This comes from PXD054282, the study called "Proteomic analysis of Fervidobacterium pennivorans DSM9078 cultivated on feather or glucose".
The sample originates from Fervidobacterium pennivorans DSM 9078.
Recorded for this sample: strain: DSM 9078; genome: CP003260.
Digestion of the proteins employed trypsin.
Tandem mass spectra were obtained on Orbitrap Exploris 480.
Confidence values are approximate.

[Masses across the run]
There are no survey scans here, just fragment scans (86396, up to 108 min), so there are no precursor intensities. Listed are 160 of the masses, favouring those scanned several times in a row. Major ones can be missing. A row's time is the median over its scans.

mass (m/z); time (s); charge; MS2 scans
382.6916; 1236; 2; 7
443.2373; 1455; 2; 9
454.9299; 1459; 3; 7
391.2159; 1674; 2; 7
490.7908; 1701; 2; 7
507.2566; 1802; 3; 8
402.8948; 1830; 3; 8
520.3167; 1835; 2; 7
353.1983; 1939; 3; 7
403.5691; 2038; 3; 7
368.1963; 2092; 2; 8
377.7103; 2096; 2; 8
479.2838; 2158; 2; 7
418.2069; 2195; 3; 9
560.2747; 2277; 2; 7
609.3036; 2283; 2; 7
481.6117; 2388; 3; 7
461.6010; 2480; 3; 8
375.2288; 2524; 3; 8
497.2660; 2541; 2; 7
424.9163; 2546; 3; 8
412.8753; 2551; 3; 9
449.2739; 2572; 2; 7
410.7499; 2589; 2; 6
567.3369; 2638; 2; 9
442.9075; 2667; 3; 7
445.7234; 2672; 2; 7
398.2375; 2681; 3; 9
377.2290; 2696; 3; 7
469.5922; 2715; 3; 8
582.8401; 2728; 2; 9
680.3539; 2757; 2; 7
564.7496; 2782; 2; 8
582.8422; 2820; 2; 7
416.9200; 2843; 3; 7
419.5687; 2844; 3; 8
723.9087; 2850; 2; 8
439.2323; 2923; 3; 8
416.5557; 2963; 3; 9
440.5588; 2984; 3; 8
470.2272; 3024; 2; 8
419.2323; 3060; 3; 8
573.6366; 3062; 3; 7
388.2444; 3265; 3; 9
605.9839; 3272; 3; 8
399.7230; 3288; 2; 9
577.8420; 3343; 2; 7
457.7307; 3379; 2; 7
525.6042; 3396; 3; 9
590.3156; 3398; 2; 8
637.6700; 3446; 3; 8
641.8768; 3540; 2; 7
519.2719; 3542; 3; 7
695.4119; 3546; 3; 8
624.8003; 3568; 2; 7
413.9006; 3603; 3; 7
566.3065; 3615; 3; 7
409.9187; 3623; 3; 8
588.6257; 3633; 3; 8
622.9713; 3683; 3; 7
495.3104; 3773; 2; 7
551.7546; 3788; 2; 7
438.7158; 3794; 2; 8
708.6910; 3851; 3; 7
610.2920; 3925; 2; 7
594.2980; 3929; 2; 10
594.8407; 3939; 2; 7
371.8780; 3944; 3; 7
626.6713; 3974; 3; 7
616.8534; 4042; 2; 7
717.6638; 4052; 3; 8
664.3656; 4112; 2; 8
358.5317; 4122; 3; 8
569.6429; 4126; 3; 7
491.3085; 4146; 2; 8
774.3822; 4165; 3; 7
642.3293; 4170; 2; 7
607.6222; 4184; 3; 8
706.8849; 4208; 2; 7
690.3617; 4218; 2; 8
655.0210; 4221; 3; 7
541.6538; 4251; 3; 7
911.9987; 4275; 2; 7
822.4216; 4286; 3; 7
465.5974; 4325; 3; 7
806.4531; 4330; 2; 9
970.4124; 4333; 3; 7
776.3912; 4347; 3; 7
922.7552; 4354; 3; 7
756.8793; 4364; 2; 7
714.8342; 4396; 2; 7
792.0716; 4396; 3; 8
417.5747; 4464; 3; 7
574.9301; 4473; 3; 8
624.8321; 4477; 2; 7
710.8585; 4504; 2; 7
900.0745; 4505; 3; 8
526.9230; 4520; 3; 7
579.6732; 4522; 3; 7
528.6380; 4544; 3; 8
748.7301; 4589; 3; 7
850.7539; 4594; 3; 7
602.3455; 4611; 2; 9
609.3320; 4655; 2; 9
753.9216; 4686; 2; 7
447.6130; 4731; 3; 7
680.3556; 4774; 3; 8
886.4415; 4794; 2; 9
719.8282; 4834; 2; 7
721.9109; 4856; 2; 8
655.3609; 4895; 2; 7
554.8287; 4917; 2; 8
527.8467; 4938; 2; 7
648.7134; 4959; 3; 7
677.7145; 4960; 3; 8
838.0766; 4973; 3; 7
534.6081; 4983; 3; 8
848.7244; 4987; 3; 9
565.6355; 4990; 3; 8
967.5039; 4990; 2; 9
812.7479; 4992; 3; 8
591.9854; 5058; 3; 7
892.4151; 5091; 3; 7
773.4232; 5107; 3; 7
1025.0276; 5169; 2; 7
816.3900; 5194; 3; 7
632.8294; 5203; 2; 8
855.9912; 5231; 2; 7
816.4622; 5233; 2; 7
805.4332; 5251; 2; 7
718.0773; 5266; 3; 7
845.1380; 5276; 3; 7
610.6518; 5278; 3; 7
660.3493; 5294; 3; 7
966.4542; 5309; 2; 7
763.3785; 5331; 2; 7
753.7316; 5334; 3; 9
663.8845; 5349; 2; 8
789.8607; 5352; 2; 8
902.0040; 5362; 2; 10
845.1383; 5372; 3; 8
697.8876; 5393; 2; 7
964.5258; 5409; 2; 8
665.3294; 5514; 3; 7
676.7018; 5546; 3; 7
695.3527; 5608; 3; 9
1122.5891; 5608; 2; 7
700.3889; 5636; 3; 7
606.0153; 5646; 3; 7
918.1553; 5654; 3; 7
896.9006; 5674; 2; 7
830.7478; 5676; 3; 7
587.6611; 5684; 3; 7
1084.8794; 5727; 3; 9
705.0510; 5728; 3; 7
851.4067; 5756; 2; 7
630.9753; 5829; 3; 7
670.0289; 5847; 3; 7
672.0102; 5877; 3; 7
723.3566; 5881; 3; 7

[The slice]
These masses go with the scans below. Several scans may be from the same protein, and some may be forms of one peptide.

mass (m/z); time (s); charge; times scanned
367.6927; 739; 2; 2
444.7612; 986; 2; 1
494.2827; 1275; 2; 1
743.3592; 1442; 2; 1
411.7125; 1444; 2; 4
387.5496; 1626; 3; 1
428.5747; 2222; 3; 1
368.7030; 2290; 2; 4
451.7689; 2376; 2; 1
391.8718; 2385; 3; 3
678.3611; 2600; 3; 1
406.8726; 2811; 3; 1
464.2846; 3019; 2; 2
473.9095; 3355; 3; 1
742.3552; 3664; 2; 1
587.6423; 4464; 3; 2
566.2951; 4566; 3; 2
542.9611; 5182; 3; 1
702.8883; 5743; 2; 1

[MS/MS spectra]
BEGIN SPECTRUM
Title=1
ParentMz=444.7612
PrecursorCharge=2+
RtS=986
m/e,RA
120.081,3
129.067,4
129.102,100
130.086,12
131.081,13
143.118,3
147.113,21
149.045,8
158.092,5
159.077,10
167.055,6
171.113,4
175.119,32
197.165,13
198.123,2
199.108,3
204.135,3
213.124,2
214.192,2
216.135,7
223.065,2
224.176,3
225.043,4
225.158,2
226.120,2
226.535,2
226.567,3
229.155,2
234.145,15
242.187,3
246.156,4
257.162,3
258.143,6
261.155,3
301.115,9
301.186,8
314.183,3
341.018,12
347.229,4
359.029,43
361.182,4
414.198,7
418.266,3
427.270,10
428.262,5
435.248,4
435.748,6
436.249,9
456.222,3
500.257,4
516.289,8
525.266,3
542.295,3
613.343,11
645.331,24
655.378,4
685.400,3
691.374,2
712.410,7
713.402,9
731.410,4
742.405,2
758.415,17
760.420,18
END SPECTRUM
Fragment matches: 147.11 y1 +K, 234.15 y2 +S, 347.23 y3 +I, 418.27 y4 +A, 760.42 y7 +LND, 242.19 b2 +KL, 542.30 b5 +NDA, 655.38 b6 +I, 742.41 b7 +S, 129.10 y1-H2O, 130.09 y1-NH3, 216.14 y2-H2O, 258.14 y5-H2O^2, 224.18 b2-H2O, 225.16 b2-NH3, 525.27 b5-NH3, 214.19 a2, 436.25 p-NH3^2, 301.12 int NDA, 414.20 int LNDA
Match: KLNDAISK 0.99
Source protein: Periplasmic component of amino acid ABC-type transporter/signal transduction system (Ferpe_0222, H9UA30)

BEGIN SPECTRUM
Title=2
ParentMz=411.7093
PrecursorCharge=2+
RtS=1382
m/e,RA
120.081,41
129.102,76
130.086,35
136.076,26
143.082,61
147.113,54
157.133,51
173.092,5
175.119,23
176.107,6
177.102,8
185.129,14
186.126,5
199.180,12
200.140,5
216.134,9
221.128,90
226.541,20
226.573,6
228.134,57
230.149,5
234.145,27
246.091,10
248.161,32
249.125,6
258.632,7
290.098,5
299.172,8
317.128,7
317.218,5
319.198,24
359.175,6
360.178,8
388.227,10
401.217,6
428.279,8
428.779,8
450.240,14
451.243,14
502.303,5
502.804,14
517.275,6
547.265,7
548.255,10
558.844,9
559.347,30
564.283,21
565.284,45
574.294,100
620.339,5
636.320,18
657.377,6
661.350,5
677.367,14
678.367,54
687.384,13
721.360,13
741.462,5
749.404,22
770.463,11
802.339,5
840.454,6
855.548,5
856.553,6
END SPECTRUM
Fragment matches: 175.12 y1 +R, 388.23 y3 +NV, 517.28 y4 +E, 574.29 y5 +G, 721.36 y6 +F, 249.13 b2 +TF, 221.13 a2, 120.08 immonium F
Match: TFGENVR 0.98
Source protein: Uncharacterized protein (Ferpe_1875, H9UEI1)
Likely interfering peptide: AALNMATK, charge 2, m/z 410.22; its peaks: 143.08 b2, 147.11 y1, 248.16 y2, 319.20 y3, 450.24 y4, 564.28 y5, 677.37 y6

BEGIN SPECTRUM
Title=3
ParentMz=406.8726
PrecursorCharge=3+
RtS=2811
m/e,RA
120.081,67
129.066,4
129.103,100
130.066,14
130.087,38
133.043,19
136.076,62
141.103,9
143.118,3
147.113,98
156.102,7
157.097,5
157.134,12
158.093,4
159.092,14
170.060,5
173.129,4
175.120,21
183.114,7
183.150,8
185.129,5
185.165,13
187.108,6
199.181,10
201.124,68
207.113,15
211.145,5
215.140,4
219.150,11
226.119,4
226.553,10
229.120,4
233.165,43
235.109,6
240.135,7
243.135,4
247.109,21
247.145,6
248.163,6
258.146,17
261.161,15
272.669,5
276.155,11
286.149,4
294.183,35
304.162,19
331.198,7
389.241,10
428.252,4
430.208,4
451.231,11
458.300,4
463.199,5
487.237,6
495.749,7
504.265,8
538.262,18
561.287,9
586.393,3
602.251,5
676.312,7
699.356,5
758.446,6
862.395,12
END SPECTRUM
Fragment matches: 147.11 y1 +K, 276.16 y2 +E, 389.24 y3 +I, 504.27 y4 +D, 561.29 y5 +G, 676.31 y6 +D, 862.40 y7 +W, 495.75 y8^2 +K, 229.12 b2 +DI, 129.10 y1-H2O, 130.09 y1-NH3, 258.15 y2-H2O, 130.07 y2-NH3^2, 487.24 y4-NH3, 201.12 a2, 430.21 int KWD, 159.09 immonium W
Match: DIKWDGDIEK 0.99
Source protein: Periplasmic component of amino acid ABC-type transporter/signal transduction system (Ferpe_0222, H9UA30)

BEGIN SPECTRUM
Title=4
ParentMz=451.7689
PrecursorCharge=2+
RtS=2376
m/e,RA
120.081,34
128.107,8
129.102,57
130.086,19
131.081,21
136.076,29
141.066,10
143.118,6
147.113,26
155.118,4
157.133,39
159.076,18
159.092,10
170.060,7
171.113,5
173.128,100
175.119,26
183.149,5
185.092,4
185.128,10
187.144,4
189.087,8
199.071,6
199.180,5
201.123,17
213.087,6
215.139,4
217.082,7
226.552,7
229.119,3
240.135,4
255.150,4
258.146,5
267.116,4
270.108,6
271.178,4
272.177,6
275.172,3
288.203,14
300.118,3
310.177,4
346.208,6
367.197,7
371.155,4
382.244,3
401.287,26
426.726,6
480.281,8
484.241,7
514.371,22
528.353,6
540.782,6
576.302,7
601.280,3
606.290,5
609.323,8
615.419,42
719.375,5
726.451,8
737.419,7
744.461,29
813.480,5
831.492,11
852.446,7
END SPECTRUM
Fragment matches: 175.12 y1 +R, 288.20 y2 +L, 401.29 y3 +I, 514.37 y4 +I, 615.42 y5 +T, 744.46 y6 +E, 831.49 y7 +S, 159.08 b2 +AS, 271.18 y2-NH3, 726.45 y6-H2O, 813.48 y7-H2O, 141.07 b2-H2O, 270.11 b3-H2O, 371.16 b4-H2O, 484.24 b5-H2O, 131.08 a2
Match: ASETIILR 0.99
Source protein: Uncharacterized protein (Ferpe_0567, H9UB08)

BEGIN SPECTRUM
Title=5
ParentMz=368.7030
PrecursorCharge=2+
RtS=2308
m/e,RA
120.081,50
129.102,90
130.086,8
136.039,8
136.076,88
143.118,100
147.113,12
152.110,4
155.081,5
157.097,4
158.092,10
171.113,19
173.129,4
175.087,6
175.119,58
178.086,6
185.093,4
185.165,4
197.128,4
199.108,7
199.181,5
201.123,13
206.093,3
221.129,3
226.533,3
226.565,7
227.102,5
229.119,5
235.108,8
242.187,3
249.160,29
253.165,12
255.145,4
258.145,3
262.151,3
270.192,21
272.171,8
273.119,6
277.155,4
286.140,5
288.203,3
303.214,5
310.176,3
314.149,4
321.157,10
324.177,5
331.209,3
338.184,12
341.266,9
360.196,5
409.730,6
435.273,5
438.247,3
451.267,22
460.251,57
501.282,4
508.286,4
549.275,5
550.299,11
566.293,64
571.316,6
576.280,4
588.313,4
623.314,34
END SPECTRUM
Fragment matches: no ion series assigned
Match: none found

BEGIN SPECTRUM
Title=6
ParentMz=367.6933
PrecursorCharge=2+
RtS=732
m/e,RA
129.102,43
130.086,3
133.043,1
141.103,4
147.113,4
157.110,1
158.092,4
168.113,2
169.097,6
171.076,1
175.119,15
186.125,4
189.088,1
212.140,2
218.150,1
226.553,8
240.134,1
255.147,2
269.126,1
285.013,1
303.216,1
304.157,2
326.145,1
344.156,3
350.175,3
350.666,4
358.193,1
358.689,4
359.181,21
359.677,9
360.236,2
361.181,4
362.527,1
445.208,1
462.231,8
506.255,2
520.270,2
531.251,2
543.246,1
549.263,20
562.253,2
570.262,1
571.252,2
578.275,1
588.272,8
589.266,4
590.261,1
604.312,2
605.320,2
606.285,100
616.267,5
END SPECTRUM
Fragment matches: 175.12 y1 +R, 361.18 y3 +GE, 462.23 y4 +T, 549.26 y5 +S, 606.29 y6 +G, 186.13 b2 +KG, 157.11 y1-H2O, 158.09 y1-NH3, 344.16 y3-NH3, 445.21 y4-NH3, 531.25 y5-H2O, 588.27 y6-H2O, 168.11 b2-H2O, 169.10 b2-NH3, 255.15 b3-H2O, 543.25 b6-NH3, 358.69 p-H2O^2, 359.18 p-NH3^2, 171.08 int ST-H2O, 189.09 int ST
Match: KGSTGER 0.99
Source protein: Periplasmic component of amino acid ABC-type transporter/signal transduction system (Ferpe_0222, H9UA30)

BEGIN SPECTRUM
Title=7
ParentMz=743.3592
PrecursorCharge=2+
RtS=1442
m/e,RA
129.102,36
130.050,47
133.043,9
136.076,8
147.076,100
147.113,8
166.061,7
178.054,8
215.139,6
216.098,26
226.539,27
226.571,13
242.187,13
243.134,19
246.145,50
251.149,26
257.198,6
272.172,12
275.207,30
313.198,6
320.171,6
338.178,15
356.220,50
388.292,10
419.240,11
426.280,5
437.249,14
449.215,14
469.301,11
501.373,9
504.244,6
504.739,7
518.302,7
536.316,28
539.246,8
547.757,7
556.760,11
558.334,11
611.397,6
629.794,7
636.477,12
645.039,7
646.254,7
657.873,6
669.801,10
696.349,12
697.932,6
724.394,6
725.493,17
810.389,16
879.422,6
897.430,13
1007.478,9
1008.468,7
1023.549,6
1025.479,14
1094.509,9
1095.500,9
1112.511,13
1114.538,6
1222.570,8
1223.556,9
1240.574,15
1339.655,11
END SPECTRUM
Fragment matches: 147.08 y1 +Q, 246.15 y2 +V, 251.15 b2 +IH, 338.18 b3 +S, 437.25 b4 +V, 536.32 b5 +V, 696.35 b6 +C(+57.02), 810.39 b7 +N, 897.43 b8 +S, 449.22 b8^2, 1025.48 b9 +Q, 1112.51 b10 +S, 556.76 b10^2, 1240.57 b11 +Q, 1339.66 b12 +V, 130.05 y1-NH3, 320.17 b3-H2O, 419.24 b4-H2O, 518.30 b5-H2O, 879.42 b8-H2O, 1007.48 b9-H2O, 504.24 b9-H2O^2, 1094.51 b10-H2O, 1095.50 b10-NH3, 547.76 b10-H2O^2, 1222.57 b11-H2O, 1223.56 b11-NH3, 216.10 int SQ, 133.04 immonium C(cam)
Match: IHSVVC(+57.02)NSQSQVQ 0.99
Source protein: Uncharacterized protein (Ferpe_1875, H9UEI1)

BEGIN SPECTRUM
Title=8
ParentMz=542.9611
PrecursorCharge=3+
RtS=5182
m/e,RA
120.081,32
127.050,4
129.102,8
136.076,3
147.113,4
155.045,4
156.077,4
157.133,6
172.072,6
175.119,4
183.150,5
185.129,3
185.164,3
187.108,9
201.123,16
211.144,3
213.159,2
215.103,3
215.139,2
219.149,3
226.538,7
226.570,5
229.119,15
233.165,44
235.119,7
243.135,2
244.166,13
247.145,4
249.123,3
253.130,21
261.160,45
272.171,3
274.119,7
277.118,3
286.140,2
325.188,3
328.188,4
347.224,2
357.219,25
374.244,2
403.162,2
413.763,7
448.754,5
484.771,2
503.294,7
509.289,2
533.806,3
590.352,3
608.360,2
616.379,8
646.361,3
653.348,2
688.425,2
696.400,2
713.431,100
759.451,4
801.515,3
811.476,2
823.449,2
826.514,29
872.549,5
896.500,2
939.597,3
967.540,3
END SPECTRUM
Fragment matches: 147.11 y1 +K, 244.17 y2 +P, 646.36 y6, 759.45 y7 +L, 896.50 y8 +H, 448.75 y8^2, 967.54 y9 +A, 533.81 y10^2 +V, 590.35 y11^2 +I, 172.07 b2 +GN, 129.10 y1-H2O, 155.05 b2-NH3, 120.08 immonium F
Match: GNFEIVAHLMTGLPK 0.99
Source protein: Histone acetyltransferase (Ferpe_0991, H9UC57)
Likely interfering peptide: FLLPLNITR, charge 2, m/z 543.84; its peaks: 175.12 y1, 261.16 b2, 374.24 b3, 503.29 y4, 616.38 y5, 713.43 y6, 826.51 y7, 939.60 y8

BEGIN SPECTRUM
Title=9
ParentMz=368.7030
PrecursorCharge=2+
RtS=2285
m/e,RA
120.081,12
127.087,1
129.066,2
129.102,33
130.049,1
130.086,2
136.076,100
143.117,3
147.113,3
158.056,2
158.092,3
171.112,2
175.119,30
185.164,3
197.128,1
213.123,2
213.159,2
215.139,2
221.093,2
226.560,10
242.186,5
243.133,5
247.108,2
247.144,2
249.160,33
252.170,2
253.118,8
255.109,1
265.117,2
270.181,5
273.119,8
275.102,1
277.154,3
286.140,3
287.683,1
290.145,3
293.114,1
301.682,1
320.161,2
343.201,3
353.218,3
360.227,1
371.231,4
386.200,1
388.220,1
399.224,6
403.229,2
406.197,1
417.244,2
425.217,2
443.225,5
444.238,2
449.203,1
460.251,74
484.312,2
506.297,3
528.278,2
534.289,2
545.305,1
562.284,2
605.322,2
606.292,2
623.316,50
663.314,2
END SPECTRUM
Fragment matches: no ion series assigned
Match: no confident match

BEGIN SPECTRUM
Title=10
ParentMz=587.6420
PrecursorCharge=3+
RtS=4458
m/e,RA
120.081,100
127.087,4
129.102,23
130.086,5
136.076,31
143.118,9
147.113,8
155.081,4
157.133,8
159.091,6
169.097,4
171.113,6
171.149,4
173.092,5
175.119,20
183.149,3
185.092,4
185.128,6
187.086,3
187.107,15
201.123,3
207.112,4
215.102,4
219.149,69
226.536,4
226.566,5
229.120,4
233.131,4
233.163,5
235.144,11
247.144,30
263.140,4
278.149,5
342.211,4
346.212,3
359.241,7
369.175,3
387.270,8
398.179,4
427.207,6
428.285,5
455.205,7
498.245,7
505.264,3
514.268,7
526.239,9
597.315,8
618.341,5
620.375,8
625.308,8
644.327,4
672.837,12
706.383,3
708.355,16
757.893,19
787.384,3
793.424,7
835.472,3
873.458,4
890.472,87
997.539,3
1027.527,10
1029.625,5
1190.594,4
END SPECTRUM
Fragment matches: 175.12 y1 +R, 387.27 y3 +LV, 706.38 y6 +FGD, 793.42 y7 +S, 890.47 y8 +P, 1027.53 y9 +H, 514.27 y9^2, 1190.59 y10 +Y, 644.33 y11^2 +P, 672.84 y12^2 +G, 708.36 y13^2 +A, 757.89 y14^2 +V, 247.14 b2 +FV, 346.21 b3 +V, 505.26 y9-H2O^2, 219.15 a2, 127.09 int GP-CO, 143.12 int VA-CO, 155.08 int GP, 171.11 int VA, 185.09 int PS, 201.12 int DL-CO, 229.12 int DL, 398.18 int PYH, 455.21 int GPYH, 120.08 immonium F, 136.08 immonium Y
Match: FVVAGPYHPSFGDLVR 0.99
Source protein: Histone acetyltransferase (Ferpe_0991, H9UC57)

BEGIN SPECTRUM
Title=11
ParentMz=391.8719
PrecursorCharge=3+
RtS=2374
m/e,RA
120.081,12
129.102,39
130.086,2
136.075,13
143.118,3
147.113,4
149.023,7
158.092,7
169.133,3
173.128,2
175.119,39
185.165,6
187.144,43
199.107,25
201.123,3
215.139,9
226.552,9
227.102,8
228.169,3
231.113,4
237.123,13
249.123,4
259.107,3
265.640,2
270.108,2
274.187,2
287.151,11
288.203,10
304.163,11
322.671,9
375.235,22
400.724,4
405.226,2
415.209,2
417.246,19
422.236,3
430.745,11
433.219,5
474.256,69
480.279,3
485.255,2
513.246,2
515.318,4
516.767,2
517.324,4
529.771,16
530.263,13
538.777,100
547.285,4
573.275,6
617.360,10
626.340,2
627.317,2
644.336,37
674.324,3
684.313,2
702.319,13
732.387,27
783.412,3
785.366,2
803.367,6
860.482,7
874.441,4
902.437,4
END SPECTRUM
Fragment matches: no ion series assigned
Match: unknown

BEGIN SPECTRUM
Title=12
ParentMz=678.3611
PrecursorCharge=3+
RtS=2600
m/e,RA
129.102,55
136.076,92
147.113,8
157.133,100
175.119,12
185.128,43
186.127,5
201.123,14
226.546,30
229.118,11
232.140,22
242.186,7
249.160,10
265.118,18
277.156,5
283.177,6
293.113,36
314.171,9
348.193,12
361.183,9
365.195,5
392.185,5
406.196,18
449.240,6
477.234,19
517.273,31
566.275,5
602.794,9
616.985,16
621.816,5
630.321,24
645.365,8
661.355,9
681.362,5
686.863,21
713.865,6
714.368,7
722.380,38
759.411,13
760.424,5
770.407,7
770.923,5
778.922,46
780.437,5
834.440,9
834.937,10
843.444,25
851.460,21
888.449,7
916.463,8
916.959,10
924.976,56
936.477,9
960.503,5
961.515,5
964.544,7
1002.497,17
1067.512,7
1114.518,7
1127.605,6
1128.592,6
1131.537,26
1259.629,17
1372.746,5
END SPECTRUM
Fragment matches: 175.12 y1 +R, 232.14 y2 +G, 361.18 y3 +E, 517.27 y5 +GV, 645.37 y6 +K, 759.41 y7 +N, 888.45 y8 +E, 1002.50 y9 +N, 1131.54 y10 +E, 566.28 y10^2, 1259.63 y11 +K, 630.32 y11^2, 686.86 y12^2 +L, 722.38 y13^2 +A, 778.92 y14^2 +L, 843.44 y15^2 +E, 924.98 y16^2 +Y, 616.99 y16^3, 185.13 b2 +AI, 348.19 b3 +Y, 477.23 b4 +E, 661.36 b6 +LA, 1114.52 y10-NH3, 713.87 y13-NH3^2, 770.41 y14-NH3^2, 834.44 y15-H2O^2, 834.94 y15-NH3^2, 916.46 y16-NH3^2, 1127.61 b10-H2O, 1128.59 b10-NH3, 157.13 a2, 449.24 a4, 201.12 int VE-CO, 229.12 int VE, 242.19 int LK, 249.16 int IY-CO, 265.12 int YE-CO, 277.16 int IY, 293.11 int YE, 314.17 int ELA, 406.20 int IYE, 136.08 immonium Y, 714.37 y13-NH3^2 iso1, 916.96 y16-NH3^2 iso1
Match: AIYELALKENENKGVEGR 0.99
Source protein: Uncharacterized protein (Ferpe_0567, H9UB08)

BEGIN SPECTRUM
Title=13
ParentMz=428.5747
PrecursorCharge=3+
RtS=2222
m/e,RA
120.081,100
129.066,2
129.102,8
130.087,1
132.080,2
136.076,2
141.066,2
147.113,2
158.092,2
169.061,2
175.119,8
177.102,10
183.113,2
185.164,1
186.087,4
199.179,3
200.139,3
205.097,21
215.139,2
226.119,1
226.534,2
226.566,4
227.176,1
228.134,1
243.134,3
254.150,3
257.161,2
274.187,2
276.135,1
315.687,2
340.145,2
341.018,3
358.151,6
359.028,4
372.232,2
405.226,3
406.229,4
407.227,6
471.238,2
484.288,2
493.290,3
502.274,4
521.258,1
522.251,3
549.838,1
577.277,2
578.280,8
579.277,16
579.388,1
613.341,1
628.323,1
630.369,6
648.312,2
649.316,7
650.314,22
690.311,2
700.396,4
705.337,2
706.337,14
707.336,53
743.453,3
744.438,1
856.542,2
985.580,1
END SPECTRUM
Fragment matches: 147.11 y1 +K, 700.40 y6, 471.24 b4, 405.23 b7^2 +IPQ, 129.10 y1-H2O, 130.09 y1-NH3, 136.08 immonium Y
Match: IGYHIPQSQLK 0.90
Source protein: Histone acetyltransferase (Ferpe_0991, H9UC57)
Likely interfering peptide: ANIELLKNNVR, charge 3, m/z 428.59; its peaks: 175.12 y1, 186.09 b2, 274.19 y2, 502.27 y4, 630.37 y5, 743.45 y6, 856.54 y7, 985.58 y8

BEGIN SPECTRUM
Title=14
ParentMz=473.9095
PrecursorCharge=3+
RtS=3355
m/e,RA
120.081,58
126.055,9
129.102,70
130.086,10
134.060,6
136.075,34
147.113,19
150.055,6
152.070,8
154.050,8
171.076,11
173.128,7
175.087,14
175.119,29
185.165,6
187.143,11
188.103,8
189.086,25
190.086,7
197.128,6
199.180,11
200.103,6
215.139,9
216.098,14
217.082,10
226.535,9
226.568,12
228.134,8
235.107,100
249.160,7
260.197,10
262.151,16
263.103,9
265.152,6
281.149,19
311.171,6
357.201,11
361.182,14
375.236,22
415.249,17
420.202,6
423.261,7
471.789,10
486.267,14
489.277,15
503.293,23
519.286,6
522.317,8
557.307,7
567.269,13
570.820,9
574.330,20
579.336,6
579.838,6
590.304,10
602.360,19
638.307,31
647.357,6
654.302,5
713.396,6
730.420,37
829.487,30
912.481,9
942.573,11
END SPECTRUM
Fragment matches: 147.11 y1 +K, 260.20 y2 +I, 423.26 y3 +Y, 912.48 y7, 217.08 b2 +SE, 129.10 y1-H2O, 130.09 y1-NH3, 189.09 a2, 120.08 immonium F, 136.08 immonium Y
Match: SEYKDFNLYIK 0.99
Source protein: Uncharacterized protein (Ferpe_0567, H9UB08)
Likely interfering peptide: DFNTLVQIKGER, charge 3, m/z 473.92; its peaks: 175.12 y1, 263.10 b2, 361.18 y3, 489.28 y4, 602.36 y5, 730.42 y6, 829.49 y7, 942.57 y8

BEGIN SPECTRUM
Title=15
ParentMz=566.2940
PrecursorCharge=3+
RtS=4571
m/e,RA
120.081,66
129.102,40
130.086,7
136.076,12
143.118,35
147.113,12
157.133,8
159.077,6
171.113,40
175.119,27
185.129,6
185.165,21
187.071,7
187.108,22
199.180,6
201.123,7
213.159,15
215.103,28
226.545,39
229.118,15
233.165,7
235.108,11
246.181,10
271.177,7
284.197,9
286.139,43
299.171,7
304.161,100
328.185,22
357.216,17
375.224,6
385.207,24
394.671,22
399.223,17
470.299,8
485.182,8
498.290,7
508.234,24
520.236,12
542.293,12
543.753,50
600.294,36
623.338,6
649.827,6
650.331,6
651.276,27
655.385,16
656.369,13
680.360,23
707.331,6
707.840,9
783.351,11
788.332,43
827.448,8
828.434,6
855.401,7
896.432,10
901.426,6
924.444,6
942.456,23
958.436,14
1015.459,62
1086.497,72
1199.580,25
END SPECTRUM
Fragment matches: 175.12 y1 +R, 304.16 y2 +E, 520.24 y4 +TD, 651.28 y5 +M, 788.33 y6 +H, 394.67 y6^2, 901.43 y7 +I, 958.44 y8 +G, 1015.46 y9 +G, 508.23 y9^2, 1086.50 y10 +A, 543.75 y10^2, 1199.58 y11 +I, 600.29 y11^2, 649.83 y12^2 +V, 171.11 b2 +LG, 284.20 b3 +L, 399.22 b4 +D, 498.29 b5 +V, 143.12 a2, 470.30 a5, 157.13 int IA-CO, 185.13 int IA, 185.17 int VI-CO, 187.11 int DV-CO, 201.12 int LD-CO, 213.16 int VI, 215.10 int DV, 229.12 int LD, 286.14 int GLD, 299.17 int IAGG, 328.19 int LDV, 385.21 int GLDV, 485.18 int HMTD, 650.33 y12^2 iso1
Match: LGLDVIAGGIHMTDER 0.99
Source protein: Periplasmic component of amino acid ABC-type transporter/signal transduction system (Ferpe_0222, H9UA30)
Likely interfering peptide: GEKVQLVDFGTFEVK, charge 3, m/z 565.97; its peaks: 147.11 y1, 187.07 b2, 246.18 y2, 375.22 y3, 542.29 b5, 623.34 y5, 680.36 y6, 942.46 y8

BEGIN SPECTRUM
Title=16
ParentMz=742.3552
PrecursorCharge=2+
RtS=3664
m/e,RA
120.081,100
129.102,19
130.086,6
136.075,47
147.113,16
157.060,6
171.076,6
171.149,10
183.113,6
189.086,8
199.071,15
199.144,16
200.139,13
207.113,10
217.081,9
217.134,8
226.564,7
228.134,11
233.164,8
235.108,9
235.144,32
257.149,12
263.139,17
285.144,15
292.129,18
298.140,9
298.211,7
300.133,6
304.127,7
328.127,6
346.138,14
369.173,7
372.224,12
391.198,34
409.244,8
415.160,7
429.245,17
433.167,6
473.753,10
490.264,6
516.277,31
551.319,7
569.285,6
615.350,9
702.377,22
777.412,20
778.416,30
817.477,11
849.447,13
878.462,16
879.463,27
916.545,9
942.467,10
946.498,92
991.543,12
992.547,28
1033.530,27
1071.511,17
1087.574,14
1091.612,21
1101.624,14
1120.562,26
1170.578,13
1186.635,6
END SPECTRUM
Fragment matches: 147.11 y1 +K, 372.22 y3 +PQ, 429.25 y4 +G, 516.28 y5 +S, 615.35 y6 +V, 702.38 y7 +S, 849.45 y8 +F, 946.50 y9 +P, 473.75 y9^2, 1033.53 y10 +S, 1120.56 y11 +S, 217.08 b2 +ES, 129.10 y1-H2O, 130.09 y1-NH3, 199.07 b2-H2O, 346.14 b3-H2O, 433.17 b4-H2O, 189.09 a2, 207.11 int SF-CO, 235.11 int SF, 120.08 immonium F
Match: ESFSSPFSVSGPQK 0.99
Source protein: Uncharacterized protein (Ferpe_1875, H9UEI1)

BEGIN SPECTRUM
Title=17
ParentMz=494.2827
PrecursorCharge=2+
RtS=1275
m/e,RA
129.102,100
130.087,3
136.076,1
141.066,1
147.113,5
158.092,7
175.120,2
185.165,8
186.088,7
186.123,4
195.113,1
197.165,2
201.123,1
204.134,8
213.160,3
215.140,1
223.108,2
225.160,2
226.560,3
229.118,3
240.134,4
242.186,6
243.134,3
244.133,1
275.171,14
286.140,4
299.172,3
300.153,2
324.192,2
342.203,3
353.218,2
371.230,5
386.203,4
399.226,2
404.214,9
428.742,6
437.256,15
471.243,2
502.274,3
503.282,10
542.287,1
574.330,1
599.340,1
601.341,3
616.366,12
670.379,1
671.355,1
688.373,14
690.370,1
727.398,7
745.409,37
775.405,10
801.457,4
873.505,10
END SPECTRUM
Fragment matches: 175.12 y1 +R, 574.33 y5, 688.37 y6 +N, 775.41 y7 +S, 213.16 b2 +LV, 158.09 y1-NH3, 185.17 a2
Match: LVSNGTIQR 0.70
Source protein: Periplasmic component of amino acid ABC-type transporter/signal transduction system (Ferpe_0222, H9UA30), if the peptide is right

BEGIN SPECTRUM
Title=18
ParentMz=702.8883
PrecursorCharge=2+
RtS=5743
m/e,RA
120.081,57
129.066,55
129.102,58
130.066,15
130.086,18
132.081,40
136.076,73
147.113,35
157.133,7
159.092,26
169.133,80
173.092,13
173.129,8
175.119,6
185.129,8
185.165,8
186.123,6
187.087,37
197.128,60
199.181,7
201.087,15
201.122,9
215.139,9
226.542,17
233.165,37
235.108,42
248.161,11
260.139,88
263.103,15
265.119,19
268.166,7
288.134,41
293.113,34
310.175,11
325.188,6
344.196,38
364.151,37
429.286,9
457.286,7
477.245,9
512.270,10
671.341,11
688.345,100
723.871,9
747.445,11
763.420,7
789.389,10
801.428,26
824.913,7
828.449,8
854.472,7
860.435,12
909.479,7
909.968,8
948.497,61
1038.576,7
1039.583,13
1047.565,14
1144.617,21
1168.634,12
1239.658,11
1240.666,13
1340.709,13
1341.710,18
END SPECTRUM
Fragment matches: 147.11 y1 +K, 477.25 y4 +LGC(+57.02), 688.35 y6 +PN, 801.43 y7 +L, 948.50 y8 +F, 1047.57 y9 +V, 1144.62 y10 +P, 457.29 b4, 129.10 y1-H2O, 130.09 y1-NH3, 233.17 a2, 429.29 a4, 325.19 int LPN, 344.20 int FPV, 120.08 immonium F
Match: IFPVFLPNLGC(+57.02)K 0.99
Source protein: Histone acetyltransferase (Ferpe_0991, H9UC57)

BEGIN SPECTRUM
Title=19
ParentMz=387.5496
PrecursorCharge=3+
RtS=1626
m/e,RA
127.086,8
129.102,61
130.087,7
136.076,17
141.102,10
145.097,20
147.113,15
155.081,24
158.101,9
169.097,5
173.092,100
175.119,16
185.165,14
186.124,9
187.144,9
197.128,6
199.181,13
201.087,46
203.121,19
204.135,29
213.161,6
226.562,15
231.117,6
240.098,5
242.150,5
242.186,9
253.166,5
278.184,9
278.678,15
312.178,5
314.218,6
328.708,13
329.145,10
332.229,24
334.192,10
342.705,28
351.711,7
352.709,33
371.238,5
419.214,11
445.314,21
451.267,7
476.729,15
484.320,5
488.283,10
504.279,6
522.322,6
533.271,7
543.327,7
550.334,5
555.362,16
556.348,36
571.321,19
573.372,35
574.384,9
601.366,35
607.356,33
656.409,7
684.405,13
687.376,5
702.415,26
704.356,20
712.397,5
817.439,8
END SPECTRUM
Fragment matches: 147.11 y1 +K, 204.14 y2 +G, 504.28 y5 +GKD, 704.36 y7 +AE, 817.44 y8 +I, 231.12 b2 +MV, 129.10 y1-H2O, 130.09 y1-NH3, 186.12 y2-H2O, 203.12 a2
Match: MVIIAEGKDGK 0.90
Source protein: Histone acetyltransferase (Ferpe_0991, H9UC57)

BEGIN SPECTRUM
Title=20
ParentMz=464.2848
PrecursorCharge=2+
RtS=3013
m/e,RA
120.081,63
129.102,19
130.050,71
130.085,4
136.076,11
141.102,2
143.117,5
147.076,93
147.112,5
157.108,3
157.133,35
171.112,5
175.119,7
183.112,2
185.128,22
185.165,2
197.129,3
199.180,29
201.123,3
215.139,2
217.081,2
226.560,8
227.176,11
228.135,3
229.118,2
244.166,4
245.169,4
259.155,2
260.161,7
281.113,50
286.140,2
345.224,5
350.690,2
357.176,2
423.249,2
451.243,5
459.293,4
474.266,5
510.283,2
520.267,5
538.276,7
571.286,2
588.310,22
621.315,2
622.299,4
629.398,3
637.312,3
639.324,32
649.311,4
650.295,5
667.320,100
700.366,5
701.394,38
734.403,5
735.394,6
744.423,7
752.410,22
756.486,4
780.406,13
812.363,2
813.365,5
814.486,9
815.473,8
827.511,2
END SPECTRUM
Fragment matches: 175.12 y1 +R, 345.22 y3 +GI, 474.27 y4 +E, 588.31 y5 +N, 701.39 y6 +I, 227.18 b2 +LL, 157.11 y1-H2O, 571.29 y5-NH3, 199.18 a2
Match: LLINEGIR 0.99
Source protein: Histone acetyltransferase (Ferpe_0991, H9UC57)

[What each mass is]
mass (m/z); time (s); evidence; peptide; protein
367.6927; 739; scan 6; KGSTGER; Periplasmic component of amino acid ABC-type transporter/signal transduction system (H9UA30)
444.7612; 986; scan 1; KLNDAISK; Periplasmic component of amino acid ABC-type transporter/signal transduction system (H9UA30)
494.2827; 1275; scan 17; LVSNGTIQR (uncertain); Periplasmic component of amino acid ABC-type transporter/signal transduction system (H9UA30), if the peptide is right
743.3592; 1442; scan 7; IHSVVC(+57.02)NSQSQVQ; Uncharacterized protein (H9UEI1)
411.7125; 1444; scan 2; TFGENVR; Uncharacterized protein (H9UEI1)
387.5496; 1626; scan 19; MVIIAEGKDGK; Histone acetyltransferase (H9UC57)
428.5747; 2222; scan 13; IGYHIPQSQLK; Histone acetyltransferase (H9UC57)
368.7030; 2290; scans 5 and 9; unlabelled; -
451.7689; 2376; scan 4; ASETIILR; Uncharacterized protein (H9UB08)
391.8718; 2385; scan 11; unlabelled; -
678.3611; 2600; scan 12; AIYELALKENENKGVEGR; Uncharacterized protein (H9UB08)
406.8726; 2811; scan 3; DIKWDGDIEK; Periplasmic component of amino acid ABC-type transporter/signal transduction system (H9UA30)
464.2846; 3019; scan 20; LLINEGIR; Histone acetyltransferase (H9UC57)
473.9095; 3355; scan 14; SEYKDFNLYIK; Uncharacterized protein (H9UB08)
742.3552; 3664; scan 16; ESFSSPFSVSGPQK; Uncharacterized protein (H9UEI1)
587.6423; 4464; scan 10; FVVAGPYHPSFGDLVR; Histone acetyltransferase (H9UC57)
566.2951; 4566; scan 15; LGLDVIAGGIHMTDER; Periplasmic component of amino acid ABC-type transporter/signal transduction system (H9UA30)
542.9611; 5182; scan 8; GNFEIVAHLMTGLPK; Histone acetyltransferase (H9UC57)
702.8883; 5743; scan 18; IFPVFLPNLGC(+57.02)K; Histone acetyltransferase (H9UC57)

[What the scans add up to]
- Scans 1, 3, 6 and 15: 4 peptides of Periplasmic component of amino acid ABC-type transporter/signal transduction system (Ferpe_0222, H9UA30). These scans cover residues 81-96, 118-127, 134-140 and 215-222 of its 240 residues. Scan 17 may belong here too.
- Scans 2, 7 and 16: 3 peptides of Uncharacterized protein (Ferpe_1875, H9UEI1). These scans cover residues 32-45 and 376-395 of its 477 residues.
- Scans 4, 12 and 14: 3 peptides of Uncharacterized protein (Ferpe_0567, H9UB08). These scans cover residues 2-9 and 70-98 of its 166 residues.
- Scans 8, 10, 13, 18, 19 and 20: 6 peptides of Histone acetyltransferase (Ferpe_0991, H9UC57). These scans cover residues 17-28, 148-162, 174-181, 220-230 and 234-260 of its 325 residues.